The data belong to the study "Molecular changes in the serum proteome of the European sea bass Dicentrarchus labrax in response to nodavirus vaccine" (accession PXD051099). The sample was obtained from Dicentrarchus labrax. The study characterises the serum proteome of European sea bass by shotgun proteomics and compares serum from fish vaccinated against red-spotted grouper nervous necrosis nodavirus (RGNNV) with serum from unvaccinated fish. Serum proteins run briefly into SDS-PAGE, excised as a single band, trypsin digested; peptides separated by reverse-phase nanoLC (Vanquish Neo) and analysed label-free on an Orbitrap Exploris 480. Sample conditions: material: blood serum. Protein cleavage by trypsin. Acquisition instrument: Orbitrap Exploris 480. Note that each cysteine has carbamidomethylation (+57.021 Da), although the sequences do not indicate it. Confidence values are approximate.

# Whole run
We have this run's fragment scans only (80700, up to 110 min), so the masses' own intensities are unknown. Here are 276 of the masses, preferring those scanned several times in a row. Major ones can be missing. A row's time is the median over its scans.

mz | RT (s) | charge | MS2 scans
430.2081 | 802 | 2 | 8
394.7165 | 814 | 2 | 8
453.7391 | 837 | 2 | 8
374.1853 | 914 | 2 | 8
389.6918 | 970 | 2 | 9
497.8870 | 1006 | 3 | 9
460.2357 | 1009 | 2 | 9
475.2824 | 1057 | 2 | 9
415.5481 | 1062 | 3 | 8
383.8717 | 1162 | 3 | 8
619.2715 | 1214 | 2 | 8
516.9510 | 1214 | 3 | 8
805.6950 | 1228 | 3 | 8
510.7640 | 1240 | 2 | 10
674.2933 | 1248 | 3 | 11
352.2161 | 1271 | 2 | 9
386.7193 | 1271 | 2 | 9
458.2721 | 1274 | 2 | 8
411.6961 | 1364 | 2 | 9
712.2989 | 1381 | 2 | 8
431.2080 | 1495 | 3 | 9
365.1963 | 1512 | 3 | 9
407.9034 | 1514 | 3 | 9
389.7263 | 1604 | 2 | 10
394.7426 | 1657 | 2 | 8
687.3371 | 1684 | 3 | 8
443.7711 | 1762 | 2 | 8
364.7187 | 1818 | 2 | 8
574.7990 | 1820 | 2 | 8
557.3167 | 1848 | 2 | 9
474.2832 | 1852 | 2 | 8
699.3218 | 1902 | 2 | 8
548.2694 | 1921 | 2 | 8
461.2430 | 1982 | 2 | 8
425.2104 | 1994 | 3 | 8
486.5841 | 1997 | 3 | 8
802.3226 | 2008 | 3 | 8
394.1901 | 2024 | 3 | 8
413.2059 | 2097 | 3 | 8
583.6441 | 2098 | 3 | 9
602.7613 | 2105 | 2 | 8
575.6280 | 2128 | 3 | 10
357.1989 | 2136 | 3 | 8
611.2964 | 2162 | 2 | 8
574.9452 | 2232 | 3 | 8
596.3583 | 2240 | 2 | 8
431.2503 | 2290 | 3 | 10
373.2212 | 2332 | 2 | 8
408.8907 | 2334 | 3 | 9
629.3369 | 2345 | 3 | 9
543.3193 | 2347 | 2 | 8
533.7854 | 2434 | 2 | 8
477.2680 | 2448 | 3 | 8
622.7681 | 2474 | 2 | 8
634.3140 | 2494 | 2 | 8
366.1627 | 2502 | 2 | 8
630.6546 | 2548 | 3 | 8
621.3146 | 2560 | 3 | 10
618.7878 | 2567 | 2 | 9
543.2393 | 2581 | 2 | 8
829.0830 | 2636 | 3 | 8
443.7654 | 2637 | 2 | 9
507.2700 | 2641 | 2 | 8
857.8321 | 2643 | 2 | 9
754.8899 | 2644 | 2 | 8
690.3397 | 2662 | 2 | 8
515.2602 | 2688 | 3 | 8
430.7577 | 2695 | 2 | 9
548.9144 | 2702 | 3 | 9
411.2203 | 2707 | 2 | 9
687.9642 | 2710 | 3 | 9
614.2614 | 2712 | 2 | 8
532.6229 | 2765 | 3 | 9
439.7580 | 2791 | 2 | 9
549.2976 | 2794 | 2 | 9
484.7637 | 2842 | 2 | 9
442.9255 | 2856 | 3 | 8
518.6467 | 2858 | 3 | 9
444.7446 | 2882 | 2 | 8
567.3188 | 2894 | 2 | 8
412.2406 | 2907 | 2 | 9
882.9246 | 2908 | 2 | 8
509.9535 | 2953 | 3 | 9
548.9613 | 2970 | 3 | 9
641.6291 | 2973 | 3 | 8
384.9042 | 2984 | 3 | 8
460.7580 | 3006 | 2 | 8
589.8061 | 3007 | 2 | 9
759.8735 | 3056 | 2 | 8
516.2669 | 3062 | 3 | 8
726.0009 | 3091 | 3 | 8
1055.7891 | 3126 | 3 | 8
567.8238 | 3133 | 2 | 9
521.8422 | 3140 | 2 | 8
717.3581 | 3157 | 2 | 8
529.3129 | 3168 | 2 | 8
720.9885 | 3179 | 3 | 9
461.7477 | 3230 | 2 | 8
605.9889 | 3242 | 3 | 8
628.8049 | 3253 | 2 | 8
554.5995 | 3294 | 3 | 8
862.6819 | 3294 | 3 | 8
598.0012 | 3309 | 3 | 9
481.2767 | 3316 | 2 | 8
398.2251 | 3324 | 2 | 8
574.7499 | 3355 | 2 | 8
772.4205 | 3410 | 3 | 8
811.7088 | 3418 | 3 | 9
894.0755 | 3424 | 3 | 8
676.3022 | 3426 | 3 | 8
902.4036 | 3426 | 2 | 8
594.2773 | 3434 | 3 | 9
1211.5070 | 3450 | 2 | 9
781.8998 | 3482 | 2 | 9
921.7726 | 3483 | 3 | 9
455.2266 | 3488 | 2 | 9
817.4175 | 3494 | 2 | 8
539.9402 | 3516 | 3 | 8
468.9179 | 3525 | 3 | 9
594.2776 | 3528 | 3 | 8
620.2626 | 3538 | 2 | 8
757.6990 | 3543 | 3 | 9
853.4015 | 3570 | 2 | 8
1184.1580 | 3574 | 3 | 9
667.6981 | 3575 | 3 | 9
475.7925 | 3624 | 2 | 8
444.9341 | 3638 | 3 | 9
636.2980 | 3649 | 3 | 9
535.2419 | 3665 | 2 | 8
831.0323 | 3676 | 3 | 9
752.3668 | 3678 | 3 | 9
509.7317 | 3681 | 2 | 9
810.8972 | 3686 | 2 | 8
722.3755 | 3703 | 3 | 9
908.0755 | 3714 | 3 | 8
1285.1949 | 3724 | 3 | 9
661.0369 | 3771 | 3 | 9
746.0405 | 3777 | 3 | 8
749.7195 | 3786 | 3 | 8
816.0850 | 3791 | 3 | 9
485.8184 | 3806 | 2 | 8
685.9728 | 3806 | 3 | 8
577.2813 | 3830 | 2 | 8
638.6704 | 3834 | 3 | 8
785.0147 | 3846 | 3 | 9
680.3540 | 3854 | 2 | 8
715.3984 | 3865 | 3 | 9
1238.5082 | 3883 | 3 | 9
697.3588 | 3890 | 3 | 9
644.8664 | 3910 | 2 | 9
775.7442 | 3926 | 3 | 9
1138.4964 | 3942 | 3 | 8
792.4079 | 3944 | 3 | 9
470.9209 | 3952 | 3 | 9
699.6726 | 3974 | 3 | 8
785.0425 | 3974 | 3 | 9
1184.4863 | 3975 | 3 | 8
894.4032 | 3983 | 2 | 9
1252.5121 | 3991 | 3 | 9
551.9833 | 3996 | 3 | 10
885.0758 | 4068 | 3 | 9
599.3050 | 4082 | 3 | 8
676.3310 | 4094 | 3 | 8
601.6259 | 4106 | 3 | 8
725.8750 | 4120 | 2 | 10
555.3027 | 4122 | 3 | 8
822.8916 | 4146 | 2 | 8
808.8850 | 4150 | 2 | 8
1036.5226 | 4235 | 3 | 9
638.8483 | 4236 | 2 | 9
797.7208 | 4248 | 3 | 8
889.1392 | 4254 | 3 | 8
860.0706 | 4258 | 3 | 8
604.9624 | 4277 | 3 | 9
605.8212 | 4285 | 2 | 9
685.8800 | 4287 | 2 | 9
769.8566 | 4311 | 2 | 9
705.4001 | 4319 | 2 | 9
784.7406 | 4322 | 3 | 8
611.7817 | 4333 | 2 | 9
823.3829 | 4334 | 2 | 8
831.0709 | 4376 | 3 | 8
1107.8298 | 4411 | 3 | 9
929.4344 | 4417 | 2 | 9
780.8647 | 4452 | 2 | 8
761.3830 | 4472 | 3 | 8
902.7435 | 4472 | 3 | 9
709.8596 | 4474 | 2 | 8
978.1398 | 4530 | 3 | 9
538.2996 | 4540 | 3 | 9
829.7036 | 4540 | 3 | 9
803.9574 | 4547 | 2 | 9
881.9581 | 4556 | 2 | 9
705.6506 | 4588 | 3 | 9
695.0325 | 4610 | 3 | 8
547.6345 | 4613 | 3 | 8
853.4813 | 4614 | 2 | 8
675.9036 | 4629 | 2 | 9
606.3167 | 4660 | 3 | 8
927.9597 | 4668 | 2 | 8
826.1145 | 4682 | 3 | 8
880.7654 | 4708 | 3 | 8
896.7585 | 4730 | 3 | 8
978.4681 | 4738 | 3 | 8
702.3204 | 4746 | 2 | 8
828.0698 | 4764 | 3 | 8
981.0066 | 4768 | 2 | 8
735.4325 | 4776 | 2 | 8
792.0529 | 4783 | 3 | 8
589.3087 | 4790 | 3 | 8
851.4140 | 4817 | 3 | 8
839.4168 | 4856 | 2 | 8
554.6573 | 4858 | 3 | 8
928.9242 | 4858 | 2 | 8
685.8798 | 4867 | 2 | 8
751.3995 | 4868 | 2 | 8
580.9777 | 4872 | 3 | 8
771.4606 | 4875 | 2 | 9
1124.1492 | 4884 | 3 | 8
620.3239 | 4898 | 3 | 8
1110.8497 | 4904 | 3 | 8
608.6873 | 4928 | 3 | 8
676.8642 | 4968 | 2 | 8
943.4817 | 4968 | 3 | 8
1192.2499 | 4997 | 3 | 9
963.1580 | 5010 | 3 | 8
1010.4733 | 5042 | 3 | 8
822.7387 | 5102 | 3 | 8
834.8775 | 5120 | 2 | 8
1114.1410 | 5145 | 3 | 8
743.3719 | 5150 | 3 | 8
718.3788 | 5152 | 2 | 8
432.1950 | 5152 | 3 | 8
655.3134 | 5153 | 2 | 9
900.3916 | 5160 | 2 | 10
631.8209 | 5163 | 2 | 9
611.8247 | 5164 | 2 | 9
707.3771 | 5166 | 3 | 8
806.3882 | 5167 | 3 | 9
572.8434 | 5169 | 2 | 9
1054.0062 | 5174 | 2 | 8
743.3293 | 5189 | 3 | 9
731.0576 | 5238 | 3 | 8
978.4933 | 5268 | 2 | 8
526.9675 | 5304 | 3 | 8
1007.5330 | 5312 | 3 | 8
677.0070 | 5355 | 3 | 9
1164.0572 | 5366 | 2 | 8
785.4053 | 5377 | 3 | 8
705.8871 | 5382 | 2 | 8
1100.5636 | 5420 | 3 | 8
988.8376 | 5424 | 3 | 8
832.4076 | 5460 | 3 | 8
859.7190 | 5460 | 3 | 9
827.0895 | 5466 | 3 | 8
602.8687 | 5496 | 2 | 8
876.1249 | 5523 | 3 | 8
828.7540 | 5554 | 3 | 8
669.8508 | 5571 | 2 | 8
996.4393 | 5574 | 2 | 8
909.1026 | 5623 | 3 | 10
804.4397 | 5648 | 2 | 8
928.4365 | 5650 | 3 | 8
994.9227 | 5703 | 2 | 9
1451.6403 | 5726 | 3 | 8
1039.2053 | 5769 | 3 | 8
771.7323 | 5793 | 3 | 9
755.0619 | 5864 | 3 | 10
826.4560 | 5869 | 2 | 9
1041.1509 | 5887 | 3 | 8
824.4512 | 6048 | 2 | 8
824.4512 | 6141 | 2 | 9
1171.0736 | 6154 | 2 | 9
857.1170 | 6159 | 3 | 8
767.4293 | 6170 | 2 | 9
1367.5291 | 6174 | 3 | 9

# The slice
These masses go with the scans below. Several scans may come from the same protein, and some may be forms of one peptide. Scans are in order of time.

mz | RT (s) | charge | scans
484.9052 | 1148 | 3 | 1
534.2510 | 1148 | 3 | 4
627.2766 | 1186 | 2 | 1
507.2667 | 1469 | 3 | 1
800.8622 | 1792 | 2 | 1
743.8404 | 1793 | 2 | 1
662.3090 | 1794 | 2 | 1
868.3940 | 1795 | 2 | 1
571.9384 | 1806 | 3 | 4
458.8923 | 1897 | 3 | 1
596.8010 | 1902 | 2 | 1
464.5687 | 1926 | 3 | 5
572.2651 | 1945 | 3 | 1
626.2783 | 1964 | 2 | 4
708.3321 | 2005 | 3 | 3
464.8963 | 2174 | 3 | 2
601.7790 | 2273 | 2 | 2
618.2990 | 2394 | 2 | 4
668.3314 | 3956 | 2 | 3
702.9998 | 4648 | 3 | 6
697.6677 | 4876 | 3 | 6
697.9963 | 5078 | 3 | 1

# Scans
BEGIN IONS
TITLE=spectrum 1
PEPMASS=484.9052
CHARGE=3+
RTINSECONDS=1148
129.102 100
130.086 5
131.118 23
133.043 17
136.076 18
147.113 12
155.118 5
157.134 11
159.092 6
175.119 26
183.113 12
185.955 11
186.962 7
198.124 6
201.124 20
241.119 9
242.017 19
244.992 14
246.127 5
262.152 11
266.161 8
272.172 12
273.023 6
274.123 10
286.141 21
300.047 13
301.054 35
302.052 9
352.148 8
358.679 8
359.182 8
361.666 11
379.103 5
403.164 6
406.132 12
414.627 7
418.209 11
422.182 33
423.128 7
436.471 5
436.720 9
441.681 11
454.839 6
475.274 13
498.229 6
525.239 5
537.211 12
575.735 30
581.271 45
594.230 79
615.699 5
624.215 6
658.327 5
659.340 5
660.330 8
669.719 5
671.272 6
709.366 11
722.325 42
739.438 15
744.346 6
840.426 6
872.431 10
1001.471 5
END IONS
Rank 1: HKWEYKYNER
Est. probability: 99%
Source protein: Sushi domain-containing protein (A0A8C4NNZ1)
Assignments:
m/z 581.271: y4
m/z 175.119: y1
m/z 136.076: imm Y
m/z 709.366: y5
m/z 418.209: y3
m/z 872.431: b6
m/z 436.720: b6++
m/z 266.161: b2
m/z 159.092: imm W
m/z 744.346: b5
m/z 1001.471: y7
m/z 658.327: y9++

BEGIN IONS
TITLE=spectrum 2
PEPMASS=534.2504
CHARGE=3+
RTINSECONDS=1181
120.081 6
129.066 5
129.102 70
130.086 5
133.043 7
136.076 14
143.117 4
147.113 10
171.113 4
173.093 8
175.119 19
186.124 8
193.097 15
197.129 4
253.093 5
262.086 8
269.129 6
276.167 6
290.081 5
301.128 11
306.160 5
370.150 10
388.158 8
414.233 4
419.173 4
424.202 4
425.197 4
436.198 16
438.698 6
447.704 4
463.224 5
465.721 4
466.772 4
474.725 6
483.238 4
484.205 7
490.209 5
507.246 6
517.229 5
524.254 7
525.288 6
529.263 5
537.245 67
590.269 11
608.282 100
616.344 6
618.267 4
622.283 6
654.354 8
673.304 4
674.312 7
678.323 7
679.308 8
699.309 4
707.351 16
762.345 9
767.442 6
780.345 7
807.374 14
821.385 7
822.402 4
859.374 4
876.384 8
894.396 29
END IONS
Rank 1: GYKGTDGTNVATCTR
Est. probability: 99%
Source protein: Sushi domain-containing protein (A0A8C4NNZ1)
Assignments:
m/z 608.282: y5
m/z 537.245: y4
m/z 894.396: b9
m/z 175.119: y1
m/z 436.198: y3
m/z 707.351: y6
m/z 193.097: a2
m/z 136.076: imm Y
m/z 590.269: y5-H2O
m/z 762.345: b8-H2O
m/z 186.124: KG internal
m/z 262.086: TC internal
m/z 173.093: AT internal
m/z 679.308: b7
m/z 876.384: b9-H2O
m/z 780.345: b8
m/z 133.043: imm C(cam)
m/z 622.283: b6
m/z 438.698: b9-H2O++
m/z 269.129: y4++
m/z 276.167: y2
m/z 419.173: y3-NH3
m/z 143.117: VA-CO internal
m/z 171.113: VA internal
m/z 618.267: y12-NH3++
m/z 447.704: b9++

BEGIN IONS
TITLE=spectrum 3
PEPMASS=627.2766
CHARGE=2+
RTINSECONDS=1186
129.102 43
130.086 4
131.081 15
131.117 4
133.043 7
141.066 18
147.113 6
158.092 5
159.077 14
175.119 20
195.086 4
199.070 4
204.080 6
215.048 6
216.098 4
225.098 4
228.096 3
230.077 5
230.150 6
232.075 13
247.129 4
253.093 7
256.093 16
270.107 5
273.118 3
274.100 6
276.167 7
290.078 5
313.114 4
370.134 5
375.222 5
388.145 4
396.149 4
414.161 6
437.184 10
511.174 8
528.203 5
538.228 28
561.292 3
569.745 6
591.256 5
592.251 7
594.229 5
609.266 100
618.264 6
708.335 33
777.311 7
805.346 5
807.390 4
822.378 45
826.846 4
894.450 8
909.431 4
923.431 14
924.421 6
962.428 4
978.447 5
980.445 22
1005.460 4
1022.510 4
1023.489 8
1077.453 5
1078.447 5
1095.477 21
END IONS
Rank 1: none found

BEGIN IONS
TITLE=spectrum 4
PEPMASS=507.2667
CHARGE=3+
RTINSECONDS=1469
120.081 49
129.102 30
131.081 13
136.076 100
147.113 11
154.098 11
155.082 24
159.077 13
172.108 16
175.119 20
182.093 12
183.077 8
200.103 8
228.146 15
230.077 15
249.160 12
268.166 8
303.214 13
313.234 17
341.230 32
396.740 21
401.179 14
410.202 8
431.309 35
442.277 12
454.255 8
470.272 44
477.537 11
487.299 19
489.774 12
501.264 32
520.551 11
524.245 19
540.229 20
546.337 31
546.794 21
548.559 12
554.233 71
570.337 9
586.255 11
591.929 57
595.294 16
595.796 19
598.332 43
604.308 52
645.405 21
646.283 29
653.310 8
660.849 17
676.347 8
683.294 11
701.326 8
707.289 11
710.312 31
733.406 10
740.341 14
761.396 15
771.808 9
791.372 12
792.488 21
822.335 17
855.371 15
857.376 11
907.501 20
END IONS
Rank 1: QAIDNADFVDKRK
Est. probability: 99%
Source protein: Sushi domain-containing protein (A0A8C4NNZ1)
Assignments:
m/z 604.308: y10++
m/z 120.081: imm F
m/z 431.309: y3
m/z 501.264: p-H2O+++
m/z 710.312: b7-H2O
m/z 546.337: y4
m/z 129.102: y1-H2O
m/z 546.794: y9++
m/z 645.405: y5
m/z 396.740: y6++
m/z 907.501: y7
m/z 524.245: b5-H2O
m/z 595.796: y10-NH3++
m/z 660.849: y11++
m/z 172.108: a2
m/z 303.214: y2
m/z 489.774: y8++
m/z 182.093: b2-H2O
m/z 147.113: y1
m/z 857.376: b8-H2O
m/z 410.202: b4-H2O
m/z 454.255: y7++
m/z 200.103: b2
m/z 183.077: b2-NH3
Likely interfering peptide: ASDSLM[Oxidation]SMR (2+), giving b2 159.077, y1 175.119, y4 540.229, y5 653.310, y6 740.341, y7 855.371

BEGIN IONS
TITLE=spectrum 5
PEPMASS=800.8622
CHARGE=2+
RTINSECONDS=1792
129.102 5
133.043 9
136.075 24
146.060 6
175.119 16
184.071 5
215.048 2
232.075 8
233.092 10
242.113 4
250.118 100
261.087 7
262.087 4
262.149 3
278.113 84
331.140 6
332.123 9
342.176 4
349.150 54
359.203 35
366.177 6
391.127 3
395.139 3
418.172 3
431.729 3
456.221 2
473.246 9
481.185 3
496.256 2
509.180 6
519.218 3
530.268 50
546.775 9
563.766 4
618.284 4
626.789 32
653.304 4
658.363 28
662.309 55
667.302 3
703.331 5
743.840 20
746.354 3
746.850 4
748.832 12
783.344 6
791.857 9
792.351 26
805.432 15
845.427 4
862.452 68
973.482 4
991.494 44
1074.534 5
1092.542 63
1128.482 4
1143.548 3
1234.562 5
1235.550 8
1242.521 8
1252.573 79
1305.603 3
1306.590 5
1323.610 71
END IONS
Rank 1: NYACTEGFKGNPSR
Est. probability: 99%
Source protein: Sushi domain-containing protein (A0A8C4NNZ1)
Assignments:
m/z 250.118: a2
m/z 278.113: b2
m/z 1252.573: y11
m/z 1323.610: y12
m/z 862.452: y8
m/z 1092.542: y10
m/z 662.309: y12++
m/z 349.150: b3
m/z 530.268: y5
m/z 991.494: y9
m/z 359.203: y3
m/z 626.789: y11++
m/z 658.363: y6
m/z 792.351: p-NH3++
m/z 136.075: imm Y
m/z 743.840: y13++
m/z 175.119: y1
m/z 805.432: y7
m/z 546.775: y10++
m/z 133.043: imm C(cam)
m/z 473.246: y4
m/z 791.857: p-H2O++
m/z 332.123: b3-NH3
m/z 1242.521: b11
m/z 1235.550: y11-NH3
m/z 232.075: AC internal
m/z 261.087: b2-NH3
m/z 509.180: b4
m/z 331.140: b3-H2O
m/z 1306.590: y12-NH3
m/z 1234.562: y11-H2O
m/z 1074.534: y10-H2O
m/z 1128.482: b10
m/z 653.304: y12-H2O++
m/z 973.482: y9-H2O
m/z 845.427: y8-NH3
m/z 262.087: CT internal
m/z 342.176: y3-NH3
m/z 431.729: y8++
m/z 262.149: y2
m/z 1305.603: y12-H2O
m/z 391.127: CTE internal
m/z 481.185: a4
m/z 395.139: YAC internal
m/z 456.221: y4-NH3
m/z 496.256: y9++

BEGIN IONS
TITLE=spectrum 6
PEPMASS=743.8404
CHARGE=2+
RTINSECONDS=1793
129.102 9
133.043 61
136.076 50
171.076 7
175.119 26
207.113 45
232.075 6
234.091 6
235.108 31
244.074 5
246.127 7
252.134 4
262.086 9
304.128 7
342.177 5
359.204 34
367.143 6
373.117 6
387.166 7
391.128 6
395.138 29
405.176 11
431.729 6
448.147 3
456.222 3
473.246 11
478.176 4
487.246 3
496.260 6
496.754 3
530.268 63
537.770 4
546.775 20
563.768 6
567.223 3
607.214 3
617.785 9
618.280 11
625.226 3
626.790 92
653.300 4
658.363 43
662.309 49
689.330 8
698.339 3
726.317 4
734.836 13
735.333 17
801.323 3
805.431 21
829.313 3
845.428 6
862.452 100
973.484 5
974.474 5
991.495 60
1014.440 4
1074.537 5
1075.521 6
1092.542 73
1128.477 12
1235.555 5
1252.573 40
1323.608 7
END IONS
Compared with scan 5, this peptide measures about 114.04 Da lighter. Recurring here: that scan's y8++, y9, y10, y10++, y11, y11++, y12 and y12++. Moved by the same mass: scan 5's b3 to 235.108 (b2 here), b4 to 395.138 (b3 here), b10 to 1014.440 (b9 here), b11 to 1128.477 (b10 here).
Rank 1: YACTEGFKGNPSR
Est. probability: 99%
Source protein: Sushi domain-containing protein (A0A8C4NNZ1)
Assignments:
m/z 862.452: y8
m/z 626.790: y11++
m/z 1092.542: y10
m/z 530.268: y5
m/z 133.043: imm C(cam)
m/z 991.495: y9
m/z 136.076: imm Y
m/z 662.309: y12++
m/z 207.113: a2
m/z 658.363: y6
m/z 1252.573: y11
m/z 359.204: y3
m/z 235.108: b2
m/z 395.138: b3
m/z 175.119: y1
m/z 805.431: y7
m/z 546.775: y10++
m/z 735.333: p-NH3++
m/z 734.836: p-H2O++
m/z 1128.477: b10
m/z 618.280: y11-NH3++
m/z 473.246: y4
m/z 617.785: y11-H2O++
m/z 262.086: CT internal
m/z 1323.608: y12
m/z 234.091: CT-CO internal
m/z 845.428: y8-NH3
m/z 232.075: AC internal
m/z 431.729: y8++
m/z 367.143: a3
m/z 373.117: CTE-H2O internal
m/z 391.128: CTE internal
m/z 1075.521: y10-NH3
m/z 973.484: y9-H2O
m/z 342.177: y3-NH3
m/z 244.074: CT-H2O internal
m/z 1235.555: y11-NH3
m/z 974.474: y9-NH3
m/z 1074.537: y10-H2O
m/z 537.770: y10-H2O++
m/z 1014.440: b9
m/z 653.300: y12-H2O++
m/z 478.176: b4-H2O
m/z 625.226: b5
m/z 448.147: CTEG internal
m/z 801.323: a7
m/z 487.246: y9-H2O++
m/z 829.313: b7
m/z 607.214: b5-H2O
m/z 456.222: y4-NH3

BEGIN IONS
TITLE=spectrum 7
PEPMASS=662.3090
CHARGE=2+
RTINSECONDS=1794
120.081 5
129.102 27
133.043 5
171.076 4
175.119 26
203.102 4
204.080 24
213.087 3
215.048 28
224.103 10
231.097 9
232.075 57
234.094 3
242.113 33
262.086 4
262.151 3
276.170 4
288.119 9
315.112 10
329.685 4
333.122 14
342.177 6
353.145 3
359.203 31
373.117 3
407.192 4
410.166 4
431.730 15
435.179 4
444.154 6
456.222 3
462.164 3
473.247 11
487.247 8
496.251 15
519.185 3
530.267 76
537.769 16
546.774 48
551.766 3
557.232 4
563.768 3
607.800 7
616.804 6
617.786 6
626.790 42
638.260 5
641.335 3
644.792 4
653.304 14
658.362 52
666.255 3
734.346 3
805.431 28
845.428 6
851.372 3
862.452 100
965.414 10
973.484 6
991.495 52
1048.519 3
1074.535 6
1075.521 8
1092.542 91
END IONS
Compared with scan 6, this peptide measures about 163.06 Da lighter. The peaks in common include that scan's y6, y7, y8, y8++, y9, y10, y10++ and y11++. Shifted by that mass: scan 6's b3 to 232.075 (b2 here), b5 to 462.164 (b4 here), b7 to 666.255 (b6 here), b9 to 851.372 (b8 here), b10 to 965.414 (b9 here).
Rank 1: ACTEGFKGNPSR
Est. probability: 99%
Source protein: Sushi domain-containing protein (A0A8C4NNZ1)
Assignments:
m/z 862.452: y8
m/z 1092.542: y10
m/z 530.267: y5
m/z 232.075: b2
m/z 991.495: y9
m/z 658.362: y6
m/z 546.774: y10++
m/z 626.790: y11++
m/z 359.203: y3
m/z 805.431: y7
m/z 175.119: y1
m/z 204.080: a2
m/z 537.769: y10-H2O++
m/z 431.730: y8++
m/z 496.251: y9++
m/z 333.122: b3
m/z 653.304: p-H2O++
m/z 473.247: y4
m/z 315.112: b3-H2O
m/z 965.414: b9
m/z 288.119: TEG internal
m/z 231.097: TE internal
m/z 1075.521: y10-NH3
m/z 487.247: y9-H2O++
m/z 845.428: y8-NH3
m/z 617.786: y11-H2O++
m/z 1074.535: y10-H2O
m/z 444.154: b4-H2O
m/z 342.177: y3-NH3
m/z 973.484: y9-H2O
m/z 133.043: imm C(cam)
m/z 120.081: imm F
m/z 638.260: a6
m/z 262.086: CT internal
m/z 276.170: FK internal
m/z 329.685: y6++
m/z 203.102: TE-CO internal
m/z 851.372: b8
m/z 666.255: b6
m/z 262.151: y2
m/z 641.335: y6-NH3
m/z 456.222: y4-NH3
m/z 519.185: b5
m/z 213.087: TE-H2O internal
m/z 462.164: b4

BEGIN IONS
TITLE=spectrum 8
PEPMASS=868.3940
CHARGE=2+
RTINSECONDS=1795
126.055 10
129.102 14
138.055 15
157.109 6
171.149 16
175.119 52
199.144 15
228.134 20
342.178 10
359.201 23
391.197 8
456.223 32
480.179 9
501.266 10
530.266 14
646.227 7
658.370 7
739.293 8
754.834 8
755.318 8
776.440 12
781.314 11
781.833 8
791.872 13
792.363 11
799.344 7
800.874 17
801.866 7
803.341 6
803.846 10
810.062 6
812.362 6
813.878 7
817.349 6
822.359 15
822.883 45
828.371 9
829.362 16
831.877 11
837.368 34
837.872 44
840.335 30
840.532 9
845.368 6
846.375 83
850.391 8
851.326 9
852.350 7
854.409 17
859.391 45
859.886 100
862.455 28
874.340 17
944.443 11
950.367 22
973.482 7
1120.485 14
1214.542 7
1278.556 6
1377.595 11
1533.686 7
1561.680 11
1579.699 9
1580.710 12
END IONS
Compared with scan 5, the neutral mass is about 135.06 Da heavier. Shared peaks include scan 5's y1, y3, y5, y6 and y8. Moved by the same mass: that scan's b11 to 1377.595 (b12 here).
Rank 1: INYACTEGFKGNPSR with a sodium ion in place of a proton (+21.982 Da); the site is not settled
Est. probability: 90%
Source protein: Sushi domain-containing protein (A0A8C4NNZ1)
Assignments:
m/z 859.886: p-NH3++
m/z 175.119: y1
m/z 859.391: p-H2O++
m/z 456.223: y4-NH3
m/z 862.455: y8
m/z 359.201: y3
m/z 228.134: b2
m/z 874.340: b7
m/z 530.266: y5
m/z 1377.595: b12
m/z 1561.680: b14
m/z 342.178: y3-NH3
m/z 803.846: y14-NH3++ 13C
m/z 391.197: b3
m/z 754.834: y13++
m/z 658.370: y6
m/z 1533.686: a14
m/z 803.341: y14-NH3++
m/z 157.109: y1-H2O

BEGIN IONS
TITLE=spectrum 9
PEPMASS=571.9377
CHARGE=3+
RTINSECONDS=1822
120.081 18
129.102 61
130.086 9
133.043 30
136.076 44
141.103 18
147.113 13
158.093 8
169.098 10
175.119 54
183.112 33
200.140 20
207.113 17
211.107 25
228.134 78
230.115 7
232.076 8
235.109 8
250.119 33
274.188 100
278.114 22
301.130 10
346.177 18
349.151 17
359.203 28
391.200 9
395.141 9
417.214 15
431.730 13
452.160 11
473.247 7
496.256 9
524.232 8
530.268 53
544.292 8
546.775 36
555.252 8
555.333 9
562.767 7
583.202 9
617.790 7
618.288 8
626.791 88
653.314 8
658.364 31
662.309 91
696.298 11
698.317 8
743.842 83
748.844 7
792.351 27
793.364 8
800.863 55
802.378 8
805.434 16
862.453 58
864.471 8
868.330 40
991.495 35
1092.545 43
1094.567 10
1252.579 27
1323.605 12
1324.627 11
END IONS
Compared with scan 8, this peptide measures about 21.98 Da lighter. Shared peaks include that scan's b2, b3, y1, y3, y5, y6 and y8. Moved by the same mass, divided by the ion's charge: scan 8's y13++ to 743.842.
Rank 1: INYACTEGFKGNPSR
Est. probability: 99%
Source protein: Sushi domain-containing protein (A0A8C4NNZ1)
Assignments:
m/z 662.309: y12++
m/z 626.791: y11++
m/z 743.842: y13++
m/z 228.134: b2
m/z 862.453: y8
m/z 800.863: y14++
m/z 175.119: y1
m/z 530.268: y5
m/z 136.076: imm Y
m/z 1092.545: y10
m/z 546.775: y10++
m/z 991.495: y9
m/z 250.119: NY-CO internal
m/z 658.364: y6
m/z 133.043: imm C(cam)
m/z 359.203: y3
m/z 792.351: y14-NH3++
m/z 1252.579: y11
m/z 211.107: b2-NH3
m/z 278.114: NY internal
m/z 200.140: a2
m/z 120.081: imm F
m/z 349.151: NYA internal
m/z 207.113: YA-CO internal
m/z 805.434: y7
m/z 431.730: y8++
m/z 1323.605: y12
m/z 395.141: YAC internal
m/z 496.256: y9++
m/z 391.200: b3
m/z 232.076: AC internal
m/z 618.288: y11-H2O++ 13C
m/z 158.093: y1-NH3
m/z 235.109: YA internal
m/z 473.247: y4
m/z 617.790: y11-H2O++

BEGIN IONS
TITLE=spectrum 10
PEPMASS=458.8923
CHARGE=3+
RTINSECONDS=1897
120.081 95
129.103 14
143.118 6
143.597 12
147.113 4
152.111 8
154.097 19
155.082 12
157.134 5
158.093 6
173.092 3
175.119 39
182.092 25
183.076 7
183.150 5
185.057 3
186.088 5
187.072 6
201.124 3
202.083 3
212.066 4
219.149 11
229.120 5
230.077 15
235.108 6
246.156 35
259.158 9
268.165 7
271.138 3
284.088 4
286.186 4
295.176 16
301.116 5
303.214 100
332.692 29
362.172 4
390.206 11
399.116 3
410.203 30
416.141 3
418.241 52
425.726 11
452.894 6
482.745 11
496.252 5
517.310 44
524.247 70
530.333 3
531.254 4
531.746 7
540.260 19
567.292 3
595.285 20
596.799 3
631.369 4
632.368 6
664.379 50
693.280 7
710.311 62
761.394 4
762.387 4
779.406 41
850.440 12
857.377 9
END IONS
Rank 1: [Gln->pyro-Glu]-QAIDNADFVDKR
Est. probability: 99%
Source protein: Sushi domain-containing protein (A0A8C4NNZ1)
Assignments:
m/z 303.214: y2
m/z 120.081: imm F
m/z 418.241: y3
m/z 664.379: y5
m/z 517.310: y4
m/z 779.406: y6
m/z 175.119: y1
m/z 332.692: y5++
m/z 540.260: y9++
m/z 230.077: DN internal
m/z 155.082: a2
m/z 143.597: y2-NH3++
m/z 850.440: y7
m/z 390.206: y6++
m/z 482.745: y8++
m/z 425.726: y7++
m/z 259.158: y4++
m/z 152.111: y2++
m/z 693.280: b7-H2O
m/z 268.165: a3
m/z 531.746: y9-NH3++
m/z 183.076: b2
m/z 452.894: p-H2O+++
m/z 187.072: AD internal
m/z 158.093: y1-NH3
m/z 186.088: NA internal
m/z 229.120: ID internal
m/z 301.116: DNA internal
m/z 761.394: y6-H2O
m/z 286.186: y2-NH3
m/z 362.172: DFV internal
m/z 531.254: y9-H2O++
m/z 416.141: DNAD internal
m/z 202.083: DN-CO internal
m/z 201.124: ID-CO internal
m/z 596.799: y10++

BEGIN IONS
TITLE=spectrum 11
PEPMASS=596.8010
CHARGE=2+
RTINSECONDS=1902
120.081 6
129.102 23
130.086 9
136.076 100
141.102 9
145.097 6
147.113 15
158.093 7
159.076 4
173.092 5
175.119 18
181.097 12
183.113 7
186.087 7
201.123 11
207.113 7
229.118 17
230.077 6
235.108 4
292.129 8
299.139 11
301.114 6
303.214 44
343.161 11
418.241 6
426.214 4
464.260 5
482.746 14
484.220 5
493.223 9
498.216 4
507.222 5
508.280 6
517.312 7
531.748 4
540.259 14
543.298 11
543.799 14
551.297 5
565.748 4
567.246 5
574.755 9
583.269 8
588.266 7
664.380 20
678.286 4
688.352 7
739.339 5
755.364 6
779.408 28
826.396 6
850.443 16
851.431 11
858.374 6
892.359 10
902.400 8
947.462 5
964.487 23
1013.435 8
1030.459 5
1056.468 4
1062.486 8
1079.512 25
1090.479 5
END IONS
Relative to scan 10, this peptide measures about 182.07 Da lighter. Recurring here: that scan's y2, y3, y4, y5, y6, y7, y8++ and y9++.
Rank 1: IDNADFVDKR
Est. probability: 99%
Source protein: Sushi domain-containing protein (A0A8C4NNZ1)
Assignments:
m/z 303.214: y2
m/z 779.408: y6
m/z 1079.512: y9
m/z 964.487: y8
m/z 664.380: y5
m/z 175.119: y1
m/z 229.118: b2
m/z 850.443: y7
m/z 482.746: y8++
m/z 540.259: y9++
m/z 343.161: b3
m/z 201.123: a2
m/z 1062.486: y9-NH3
m/z 517.312: y4
m/z 158.093: y1-NH3
m/z 186.087: NA internal
m/z 230.077: DN internal
m/z 418.241: y3
m/z 301.114: DNA internal
m/z 120.081: imm F
m/z 947.462: y8-NH3
m/z 531.748: y9-NH3++

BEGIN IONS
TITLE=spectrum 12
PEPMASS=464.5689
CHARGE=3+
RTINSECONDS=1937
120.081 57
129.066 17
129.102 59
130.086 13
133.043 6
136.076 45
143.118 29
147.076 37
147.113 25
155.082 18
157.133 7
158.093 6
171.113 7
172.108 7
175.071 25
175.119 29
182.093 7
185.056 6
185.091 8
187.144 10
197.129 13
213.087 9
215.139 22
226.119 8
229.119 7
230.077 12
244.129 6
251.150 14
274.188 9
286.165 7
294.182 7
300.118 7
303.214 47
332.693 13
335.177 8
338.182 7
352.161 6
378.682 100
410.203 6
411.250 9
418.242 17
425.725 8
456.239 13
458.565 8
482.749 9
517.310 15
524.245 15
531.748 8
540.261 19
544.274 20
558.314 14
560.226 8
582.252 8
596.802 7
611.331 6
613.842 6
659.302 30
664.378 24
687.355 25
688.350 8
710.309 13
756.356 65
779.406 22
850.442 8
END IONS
Relative to scan 10, this peptide measures about 17.03 Da heavier. Recurring here: that scan's y5, y5++, y6, y7, y7++, y8++, y9++ and y10++.
Rank 1: QAIDNADFVDKR
Est. probability: 99%
Source protein: Sushi domain-containing protein (A0A8C4NNZ1)
Assignments:
m/z 120.081: imm F
m/z 303.214: y2
m/z 175.119: y1
m/z 664.378: y5
m/z 779.406: y6
m/z 540.261: y9++
m/z 418.242: y3
m/z 524.245: b5-H2O
m/z 517.310: y4
m/z 710.309: b7-H2O
m/z 332.693: y5++
m/z 482.749: y8++
m/z 425.725: y7++
m/z 850.442: y7
m/z 458.565: p-H2O+++
m/z 531.748: y9-NH3++
m/z 172.108: a2
m/z 596.802: y10++
m/z 182.093: b2-H2O
m/z 158.093: y1-NH3
m/z 410.203: b4-H2O

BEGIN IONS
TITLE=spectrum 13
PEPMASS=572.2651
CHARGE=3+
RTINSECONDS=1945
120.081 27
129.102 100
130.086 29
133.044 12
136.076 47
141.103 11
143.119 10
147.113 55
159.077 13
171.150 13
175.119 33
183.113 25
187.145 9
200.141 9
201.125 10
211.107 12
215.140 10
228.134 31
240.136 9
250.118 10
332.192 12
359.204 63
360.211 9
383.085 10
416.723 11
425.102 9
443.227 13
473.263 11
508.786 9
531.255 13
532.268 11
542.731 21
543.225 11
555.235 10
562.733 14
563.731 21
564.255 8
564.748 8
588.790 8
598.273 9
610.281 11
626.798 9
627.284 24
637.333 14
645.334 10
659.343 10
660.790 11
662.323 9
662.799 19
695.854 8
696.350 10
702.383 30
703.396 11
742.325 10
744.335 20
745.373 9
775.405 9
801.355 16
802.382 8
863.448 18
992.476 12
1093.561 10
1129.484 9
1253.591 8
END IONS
Against scan 9, the neutral mass is about 0.98 Da heavier. The peaks in common include that scan's b2, y1 and y3. Shifted by that mass, divided by the ion's charge: that scan's y5 to 531.255, y6 to 659.343, y8 to 863.448, y9 to 992.476, y11++ to 627.284.
Rank 1: INYACTEGFKGN[Deamidated]PSR
Est. probability: 98%
Source protein: Sushi domain-containing protein (A0A8C4NNZ1)
Assignments:
m/z 359.204: y3
m/z 136.076: imm Y
m/z 175.119: y1
m/z 228.134: b2
m/z 120.081: imm F
m/z 627.284: y11++
m/z 744.335: y13++
m/z 662.799: y12++
m/z 863.448: y8
m/z 801.355: y14++
m/z 531.255: y5
m/z 133.044: imm C(cam)
m/z 992.476: y9
m/z 211.107: b2-NH3
m/z 659.343: y6
m/z 200.141: a2

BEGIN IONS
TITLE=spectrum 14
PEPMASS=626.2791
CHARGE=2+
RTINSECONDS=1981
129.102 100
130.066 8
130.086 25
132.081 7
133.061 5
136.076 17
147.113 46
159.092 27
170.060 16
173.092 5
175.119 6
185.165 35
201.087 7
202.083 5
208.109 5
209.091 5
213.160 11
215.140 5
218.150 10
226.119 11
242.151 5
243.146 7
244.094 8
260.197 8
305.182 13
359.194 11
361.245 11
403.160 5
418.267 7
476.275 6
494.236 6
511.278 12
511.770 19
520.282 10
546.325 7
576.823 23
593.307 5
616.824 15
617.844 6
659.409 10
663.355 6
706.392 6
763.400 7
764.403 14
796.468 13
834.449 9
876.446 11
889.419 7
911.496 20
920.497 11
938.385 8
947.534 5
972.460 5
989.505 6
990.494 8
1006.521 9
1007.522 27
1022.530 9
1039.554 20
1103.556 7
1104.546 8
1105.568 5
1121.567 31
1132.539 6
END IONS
Rank 1: EAIDNADFDNK
Est. probability: 90%
Source protein: Sushi domain-containing protein (A0A8C4NNZ1)
Assignments:
m/z 129.102: y1-H2O
m/z 147.113: y1
m/z 130.086: y1-NH3
m/z 938.385: y8
m/z 243.146: y2-H2O
m/z 201.087: b2
m/z 173.092: a2

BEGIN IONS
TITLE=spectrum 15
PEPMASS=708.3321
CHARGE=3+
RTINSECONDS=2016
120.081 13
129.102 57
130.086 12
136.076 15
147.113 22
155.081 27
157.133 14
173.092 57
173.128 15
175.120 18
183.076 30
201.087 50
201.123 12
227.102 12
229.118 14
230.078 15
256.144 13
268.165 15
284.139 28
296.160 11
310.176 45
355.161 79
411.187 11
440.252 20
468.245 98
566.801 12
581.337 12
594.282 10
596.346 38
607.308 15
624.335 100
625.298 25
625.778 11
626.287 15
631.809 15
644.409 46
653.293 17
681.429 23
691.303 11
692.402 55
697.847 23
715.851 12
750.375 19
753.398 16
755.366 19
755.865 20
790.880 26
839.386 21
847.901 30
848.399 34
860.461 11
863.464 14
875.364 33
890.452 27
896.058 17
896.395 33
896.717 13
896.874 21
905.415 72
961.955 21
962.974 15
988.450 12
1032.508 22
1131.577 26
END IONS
Rank 1: EAIDNADFDNKHKWEYK
Est. probability: 99%
Source protein: Sushi domain-containing protein (A0A8C4NNZ1)
Assignments:
m/z 905.415: y14++
m/z 129.102: y1-H2O
m/z 173.092: a2
m/z 201.087: b2
m/z 310.176: y2
m/z 848.399: y13++ 13C
m/z 183.076: b2-H2O
m/z 847.901: y13++
m/z 890.452: y6
m/z 790.880: y12++
m/z 625.298: y4
m/z 697.847: y10++
m/z 147.113: y1
m/z 839.386: y13-NH3++
m/z 961.955: y15++
m/z 755.865: y11++ 13C
m/z 755.366: y11++
m/z 753.398: y5
m/z 136.076: imm Y
m/z 120.081: imm F
m/z 566.801: y8++
m/z 130.086: y1-NH3
m/z 411.187: b4-H2O
m/z 296.160: b3-H2O

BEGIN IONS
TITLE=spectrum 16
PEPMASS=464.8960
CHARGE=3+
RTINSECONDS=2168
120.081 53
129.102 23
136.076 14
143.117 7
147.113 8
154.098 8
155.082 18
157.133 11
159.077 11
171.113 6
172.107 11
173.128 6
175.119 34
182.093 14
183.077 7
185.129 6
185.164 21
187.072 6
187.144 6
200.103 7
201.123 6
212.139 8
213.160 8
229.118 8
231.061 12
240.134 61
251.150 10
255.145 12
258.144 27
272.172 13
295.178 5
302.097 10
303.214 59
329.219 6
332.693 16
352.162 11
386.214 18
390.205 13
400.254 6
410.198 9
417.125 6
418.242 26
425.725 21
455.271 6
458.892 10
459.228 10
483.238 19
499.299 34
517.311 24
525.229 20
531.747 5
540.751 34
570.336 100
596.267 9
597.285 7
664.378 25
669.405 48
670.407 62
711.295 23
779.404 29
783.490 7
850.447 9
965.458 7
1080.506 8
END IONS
Relative to scan 12, the neutral mass is about 0.98 Da heavier. The peaks in common include that scan's y2, y3, y4, y5, y5++, y6, y7 and y7++. Moved by the same mass, divided by the ion's charge: that scan's y8++ to 483.238, y9++ to 540.751.
Rank 1: QAIDN[Deamidated]ADFVDKR
Est. probability: 99%
Source protein: Sushi domain-containing protein (A0A8C4NNZ1)
Assignments:
m/z 303.214: y2
m/z 120.081: imm F
m/z 499.299: y4-H2O
m/z 540.751: y9++
m/z 175.119: y1
m/z 779.404: y6
m/z 418.242: y3
m/z 664.378: y5
m/z 517.311: y4
m/z 711.295: b7-H2O
m/z 425.725: y7++
m/z 525.229: b5-H2O
m/z 483.238: y8++
m/z 332.693: y5++
m/z 182.093: b2-H2O
m/z 390.205: y6++
m/z 231.061: DN[Deamidated] internal
m/z 157.133: AI-CO internal
m/z 159.077: N[Deamidated]A-CO internal
m/z 172.107: a2
m/z 459.228: p-H2O+++ 13C
m/z 302.097: DN[Deamidated]A internal
m/z 458.892: p-H2O+++
m/z 596.267: b6-H2O
m/z 850.447: y7
m/z 1080.506: y9
m/z 229.118: ID internal
m/z 183.077: b2-NH3
m/z 200.103: b2
m/z 187.072: N[Deamidated]A internal
m/z 201.123: ID-CO internal
m/z 417.125: DN[Deamidated]AD internal
m/z 185.129: AI internal
m/z 295.178: b3-H2O
m/z 531.747: y9-H2O++

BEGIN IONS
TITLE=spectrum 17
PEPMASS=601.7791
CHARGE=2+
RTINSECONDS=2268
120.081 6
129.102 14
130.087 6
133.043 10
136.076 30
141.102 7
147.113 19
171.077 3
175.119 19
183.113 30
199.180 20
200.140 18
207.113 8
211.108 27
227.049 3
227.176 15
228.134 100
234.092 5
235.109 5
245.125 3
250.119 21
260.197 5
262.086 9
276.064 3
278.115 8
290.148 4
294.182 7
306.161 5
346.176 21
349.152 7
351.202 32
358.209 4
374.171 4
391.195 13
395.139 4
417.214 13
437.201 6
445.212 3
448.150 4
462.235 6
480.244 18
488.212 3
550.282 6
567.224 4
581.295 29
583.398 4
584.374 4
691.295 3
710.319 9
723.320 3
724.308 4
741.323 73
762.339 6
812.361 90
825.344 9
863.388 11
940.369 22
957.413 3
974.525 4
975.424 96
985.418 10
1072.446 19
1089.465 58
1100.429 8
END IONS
Compared with scan 9, the neutral mass is about 511.25 Da lighter. The peaks in common include that scan's b2 and b3. Moved by the same mass: that scan's y6 to 147.113 (y1 here), y7 to 294.182 (y2 here), y8 to 351.202 (y3 here), y9 to 480.244 (y4 here), y10 to 581.295 (y5 here).
Rank 1: INYACTEGFK
Est. probability: 99%
Source protein: Sushi domain-containing protein (A0A8C4NNZ1)
Assignments:
m/z 228.134: b2
m/z 975.424: y8
m/z 812.361: y7
m/z 741.323: y6
m/z 1089.465: y9
m/z 351.202: y3
m/z 136.076: imm Y
m/z 581.295: y5
m/z 211.108: b2-NH3
m/z 250.119: NY-CO internal
m/z 1072.446: y9-NH3
m/z 147.113: y1
m/z 200.140: a2
m/z 480.244: y4
m/z 129.102: y1-H2O
m/z 391.195: b3
m/z 133.043: imm C(cam)
m/z 262.086: CT internal
m/z 207.113: YA-CO internal
m/z 278.115: NY internal
m/z 349.152: NYA internal
m/z 294.182: y2
m/z 120.081: imm F
m/z 462.235: b4
m/z 130.087: y1-NH3
m/z 234.092: CT-CO internal
m/z 235.109: YA internal
m/z 374.171: b3-NH3
m/z 448.150: CTEG internal
m/z 395.139: YAC internal
m/z 445.212: b4-NH3
m/z 723.320: b6
m/z 957.413: y8-H2O
m/z 488.212: y8++

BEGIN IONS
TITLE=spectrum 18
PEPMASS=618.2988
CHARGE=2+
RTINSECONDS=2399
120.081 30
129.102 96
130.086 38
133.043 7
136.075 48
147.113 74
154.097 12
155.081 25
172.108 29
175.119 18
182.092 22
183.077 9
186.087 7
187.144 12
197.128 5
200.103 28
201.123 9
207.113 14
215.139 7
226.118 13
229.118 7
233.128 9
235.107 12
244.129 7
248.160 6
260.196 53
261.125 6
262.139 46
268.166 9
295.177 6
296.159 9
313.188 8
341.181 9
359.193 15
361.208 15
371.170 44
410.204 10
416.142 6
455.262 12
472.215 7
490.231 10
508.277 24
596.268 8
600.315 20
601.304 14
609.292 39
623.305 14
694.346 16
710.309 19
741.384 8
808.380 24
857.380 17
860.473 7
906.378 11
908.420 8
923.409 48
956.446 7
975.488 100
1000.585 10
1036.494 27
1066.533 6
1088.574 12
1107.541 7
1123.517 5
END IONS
Compared with scan 12, this peptide measures about 156.10 Da lighter. Shifted by that mass: that scan's y2 to 147.113 (y1 here), y3 to 262.139 (y2 here), y4 to 361.208 (y3 here), y5 to 508.277 (y4 here), y6 to 623.305 (y5 here).
Rank 1: QAIDNADFVDK
Est. probability: 99%
Source protein: Sushi domain-containing protein (A0A8C4NNZ1)
Assignments:
m/z 129.102: y1-H2O
m/z 147.113: y1
m/z 923.409: y8
m/z 262.139: y2
m/z 609.292: p-H2O++
m/z 130.086: y1-NH3
m/z 120.081: imm F
m/z 172.108: a2
m/z 200.103: b2
m/z 1036.494: y9
m/z 808.380: y7
m/z 508.277: y4
m/z 182.092: b2-H2O
m/z 710.309: b7-H2O
m/z 857.380: b8-H2O
m/z 694.346: y6
m/z 361.208: y3
m/z 623.305: y5
m/z 906.378: y8-NH3
m/z 410.204: b4-H2O
m/z 201.123: ID-CO internal
m/z 296.159: b3-NH3
m/z 183.077: b2-NH3
m/z 313.188: b3
m/z 596.268: b6-NH3
m/z 1107.541: y10
m/z 229.118: ID internal
m/z 186.087: NA internal
m/z 244.129: y2-H2O
m/z 956.446: b9-H2O
m/z 295.177: b3-H2O
m/z 416.142: DNAD internal

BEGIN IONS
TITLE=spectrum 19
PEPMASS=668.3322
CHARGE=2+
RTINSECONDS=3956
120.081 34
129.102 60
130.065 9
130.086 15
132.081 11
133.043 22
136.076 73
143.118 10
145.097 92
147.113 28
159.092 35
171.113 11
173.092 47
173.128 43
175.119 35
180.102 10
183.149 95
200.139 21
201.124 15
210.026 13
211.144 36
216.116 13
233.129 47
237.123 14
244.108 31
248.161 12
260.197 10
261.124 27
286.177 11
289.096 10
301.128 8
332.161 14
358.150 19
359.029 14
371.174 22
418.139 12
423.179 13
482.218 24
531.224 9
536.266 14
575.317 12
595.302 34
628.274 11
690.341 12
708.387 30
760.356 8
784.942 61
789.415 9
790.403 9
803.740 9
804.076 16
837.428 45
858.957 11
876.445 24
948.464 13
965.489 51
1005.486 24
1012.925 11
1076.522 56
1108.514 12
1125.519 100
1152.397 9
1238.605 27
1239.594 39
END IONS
Rank 1: PLCQEIICFR
Est. probability: 99%
Source protein: Sushi domain-containing protein (A0A8C4NNZ1)
Assignments:
m/z 1125.519: y8
m/z 183.149: a2
m/z 965.489: y7
m/z 837.428: y6
m/z 211.144: b2
m/z 175.119: y1
m/z 595.302: y4
m/z 120.081: imm F
m/z 708.387: y5
m/z 1238.605: y9
m/z 482.218: y3
m/z 371.174: b3
m/z 133.043: imm C(cam)
m/z 948.464: y7-NH3
m/z 418.139: CQE internal
m/z 628.274: b5
m/z 531.224: LCQE internal

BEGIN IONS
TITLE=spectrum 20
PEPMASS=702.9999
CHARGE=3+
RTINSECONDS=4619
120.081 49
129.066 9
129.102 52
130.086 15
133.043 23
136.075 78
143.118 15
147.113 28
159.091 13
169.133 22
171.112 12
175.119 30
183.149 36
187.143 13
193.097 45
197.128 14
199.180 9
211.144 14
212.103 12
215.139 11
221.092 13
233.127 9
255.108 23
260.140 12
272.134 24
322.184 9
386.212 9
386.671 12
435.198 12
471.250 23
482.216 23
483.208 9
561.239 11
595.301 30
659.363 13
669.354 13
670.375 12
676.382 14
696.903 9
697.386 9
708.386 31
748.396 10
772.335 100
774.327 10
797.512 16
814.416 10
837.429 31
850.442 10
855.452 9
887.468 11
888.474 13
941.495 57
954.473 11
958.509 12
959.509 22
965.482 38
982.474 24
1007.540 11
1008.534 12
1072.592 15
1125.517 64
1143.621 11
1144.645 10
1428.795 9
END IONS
Against scan 19, the neutral mass is about 771.33 Da heavier. The peaks in common include that scan's y1, y3, y4, y5, y6, y7 and y8. Moved by the same mass: that scan's b2 to 982.474 (b8 here).
Rank 1: DRW[Oxidation]SPNPLCQEIICFR
Est. probability: 75%
Not ruled out: anything else [25%]
Source protein: Sushi domain-containing protein (A0A8C4NNZ1), if the peptide is right
Assignments:
m/z 772.335: b6
m/z 1125.517: y8
m/z 120.081: imm F
m/z 965.482: y7
m/z 837.429: y6
m/z 708.386: y5
m/z 595.301: y4
m/z 175.119: y1
m/z 982.474: b8
m/z 272.134: b2
m/z 133.043: imm C(cam)
m/z 482.216: y3
m/z 255.108: b2-NH3
m/z 159.091: imm W
m/z 435.198: b7++
m/z 386.671: b6++
m/z 561.239: b4
m/z 954.473: a8
m/z 322.184: y2

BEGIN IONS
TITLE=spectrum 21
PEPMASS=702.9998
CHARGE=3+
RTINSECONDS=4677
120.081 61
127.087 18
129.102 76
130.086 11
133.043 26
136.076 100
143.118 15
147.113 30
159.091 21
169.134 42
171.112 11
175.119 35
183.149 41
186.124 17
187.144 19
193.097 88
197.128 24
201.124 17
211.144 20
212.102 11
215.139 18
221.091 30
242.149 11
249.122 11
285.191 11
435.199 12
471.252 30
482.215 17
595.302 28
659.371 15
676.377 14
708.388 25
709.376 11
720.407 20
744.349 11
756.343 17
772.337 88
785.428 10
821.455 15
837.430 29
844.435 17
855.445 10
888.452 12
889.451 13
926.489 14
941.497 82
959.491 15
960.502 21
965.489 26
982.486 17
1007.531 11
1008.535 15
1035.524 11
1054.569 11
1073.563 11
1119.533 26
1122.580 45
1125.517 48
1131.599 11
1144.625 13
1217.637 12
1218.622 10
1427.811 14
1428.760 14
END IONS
Relative to scan 19, the neutral mass is about 771.33 Da heavier. The peaks in common include that scan's y1, y3, y4, y5, y6, y7 and y8.
Rank 1: DRW[Oxidation]SPNPLCQEIICFR
Est. probability: 60%
Not ruled out: DRWSP[Oxidation]NPLCQEIICFR [5%]; anything else [35%]
The fragments leave the site open.
Source protein: Sushi domain-containing protein (A0A8C4NNZ1), if the peptide is right
Assignments (best match):
m/z 772.337: b6
m/z 120.081: imm F
m/z 1125.517: y8
m/z 175.119: y1
m/z 837.430: y6
m/z 595.302: y4
m/z 133.043: imm C(cam)
m/z 965.489: y7
m/z 708.388: y5
m/z 159.091: imm W
m/z 482.215: y3
m/z 435.199: b7++

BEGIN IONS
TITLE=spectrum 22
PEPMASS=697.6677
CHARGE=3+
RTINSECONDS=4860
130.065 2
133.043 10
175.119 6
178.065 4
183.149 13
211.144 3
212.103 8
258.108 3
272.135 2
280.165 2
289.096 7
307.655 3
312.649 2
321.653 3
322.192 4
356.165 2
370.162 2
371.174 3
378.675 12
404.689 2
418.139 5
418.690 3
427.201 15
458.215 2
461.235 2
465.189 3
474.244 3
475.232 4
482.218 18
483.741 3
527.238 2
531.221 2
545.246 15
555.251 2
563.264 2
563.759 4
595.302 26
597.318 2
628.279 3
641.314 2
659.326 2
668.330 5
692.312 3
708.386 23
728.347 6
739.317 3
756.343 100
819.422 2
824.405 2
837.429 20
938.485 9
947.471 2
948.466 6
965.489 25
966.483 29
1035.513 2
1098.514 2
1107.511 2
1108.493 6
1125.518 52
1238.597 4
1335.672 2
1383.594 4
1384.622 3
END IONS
Relative to scan 19, the neutral mass is about 755.33 Da heavier. Recurring here: that scan's y1, y3, y4, y5, y6, y7, y8 and y9. Shifted by that mass: scan 19's b2 to 966.483 (b8 here).
Rank 1: DRWSPNPLCQEIICFR
Est. probability: 99%
Source protein: Sushi domain-containing protein (A0A8C4NNZ1)
Assignments:
m/z 756.343: b6
m/z 1125.518: y8
m/z 966.483: b8
m/z 595.302: y4
m/z 965.489: y7
m/z 708.386: y5
m/z 837.429: y6
m/z 482.218: y3
m/z 427.201: b7++
m/z 545.246: b4
m/z 183.149: PL-CO internal
m/z 378.675: b6++
m/z 133.043: imm C(cam)
m/z 938.485: a8
m/z 212.103: PN internal
m/z 289.096: CQ internal
m/z 175.119: y1
m/z 1108.493: b9-H2O
m/z 728.347: a6
m/z 948.466: b8-H2O
m/z 418.139: CQE internal
m/z 668.330: y10++
m/z 475.232: b8-NH3++
m/z 1238.597: y9
m/z 563.759: b9++
m/z 628.279: PLCQE internal
m/z 371.174: WSP internal
m/z 211.144: PL internal
m/z 418.690: b7-NH3++
m/z 739.317: b6-NH3
m/z 692.312: b11++
m/z 474.244: y7-H2O++
m/z 465.189: y3-NH3
m/z 321.653: b5++
m/z 483.741: b8++
m/z 258.108: QE internal
m/z 272.135: b2
m/z 312.649: b5-H2O++
m/z 819.422: y6-H2O
m/z 370.162: b6-NH3++
m/z 563.264: y8++
m/z 531.221: LCQE internal
m/z 1107.511: y8-H2O
m/z 947.471: y7-H2O
m/z 555.251: b9-NH3++
m/z 659.326: y10-H2O++
m/z 527.238: b4-H2O
m/z 458.215: b3

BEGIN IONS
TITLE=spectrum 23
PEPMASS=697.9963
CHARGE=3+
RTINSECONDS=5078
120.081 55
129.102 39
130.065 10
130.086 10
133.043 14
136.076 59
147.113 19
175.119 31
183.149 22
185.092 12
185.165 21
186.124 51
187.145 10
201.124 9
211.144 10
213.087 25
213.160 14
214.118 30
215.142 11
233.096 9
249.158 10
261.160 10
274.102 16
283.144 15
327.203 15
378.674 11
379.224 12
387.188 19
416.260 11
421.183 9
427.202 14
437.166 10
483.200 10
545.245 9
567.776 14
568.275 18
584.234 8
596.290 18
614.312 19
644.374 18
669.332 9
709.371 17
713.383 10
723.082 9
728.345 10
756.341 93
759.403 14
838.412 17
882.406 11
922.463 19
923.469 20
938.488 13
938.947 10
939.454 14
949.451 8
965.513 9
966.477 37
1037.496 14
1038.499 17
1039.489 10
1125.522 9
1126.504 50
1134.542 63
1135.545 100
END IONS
Rank 1: none found

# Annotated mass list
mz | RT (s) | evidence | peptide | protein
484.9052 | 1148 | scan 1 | HKWEYKYNER | Sushi domain-containing protein (A0A8C4NNZ1)
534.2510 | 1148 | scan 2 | GYKGTDGTNVATCTR | Sushi domain-containing protein (A0A8C4NNZ1)
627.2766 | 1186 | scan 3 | no label | -
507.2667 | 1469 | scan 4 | QAIDNADFVDKRK | Sushi domain-containing protein (A0A8C4NNZ1)
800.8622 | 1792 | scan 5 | NYACTEGFKGNPSR | Sushi domain-containing protein (A0A8C4NNZ1)
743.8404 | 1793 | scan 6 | YACTEGFKGNPSR | Sushi domain-containing protein (A0A8C4NNZ1)
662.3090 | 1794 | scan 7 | ACTEGFKGNPSR | Sushi domain-containing protein (A0A8C4NNZ1)
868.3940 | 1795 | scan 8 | INYACTEGFKGNPSR and a sodium ion in place of a proton (+21.982 Da), position not fixed by the fragments | Sushi domain-containing protein (A0A8C4NNZ1)
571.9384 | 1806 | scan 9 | INYACTEGFKGNPSR | Sushi domain-containing protein (A0A8C4NNZ1)
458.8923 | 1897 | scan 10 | [Gln->pyro-Glu]-QAIDNADFVDKR | Sushi domain-containing protein (A0A8C4NNZ1)
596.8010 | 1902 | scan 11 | IDNADFVDKR | Sushi domain-containing protein (A0A8C4NNZ1)
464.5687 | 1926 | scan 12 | QAIDNADFVDKR | Sushi domain-containing protein (A0A8C4NNZ1)
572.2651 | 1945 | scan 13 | INYACTEGFKGN[Deamidated]PSR | Sushi domain-containing protein (A0A8C4NNZ1)
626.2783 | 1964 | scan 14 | EAIDNADFDNK | Sushi domain-containing protein (A0A8C4NNZ1)
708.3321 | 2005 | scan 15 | EAIDNADFDNKHKWEYK | Sushi domain-containing protein (A0A8C4NNZ1)
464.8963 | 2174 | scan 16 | QAIDN[Deamidated]ADFVDKR | Sushi domain-containing protein (A0A8C4NNZ1)
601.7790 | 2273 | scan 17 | INYACTEGFK | Sushi domain-containing protein (A0A8C4NNZ1)
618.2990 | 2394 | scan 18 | QAIDNADFVDK | Sushi domain-containing protein (A0A8C4NNZ1)
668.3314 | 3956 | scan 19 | PLCQEIICFR | Sushi domain-containing protein (A0A8C4NNZ1)
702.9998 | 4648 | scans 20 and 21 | DRW[Oxidation]SPNPLCQEIICFR (uncertain) | Sushi domain-containing protein (A0A8C4NNZ1), if the peptide is right
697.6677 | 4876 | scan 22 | DRWSPNPLCQEIICFR | Sushi domain-containing protein (A0A8C4NNZ1)
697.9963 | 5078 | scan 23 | no label | -

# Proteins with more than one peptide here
- Scans 1, 2, 4, 5, 6, 7, 8, 9, 10, 11, 12, 13, 14, 15, 16, 17, 18, 19 and 22: 15 peptides of Sushi domain-containing protein (A0A8C4NNZ1). These scans cover residues 366-409, 418-432 and 504-524 of its 1129 residues. Scans 20 and 21 may belong here too.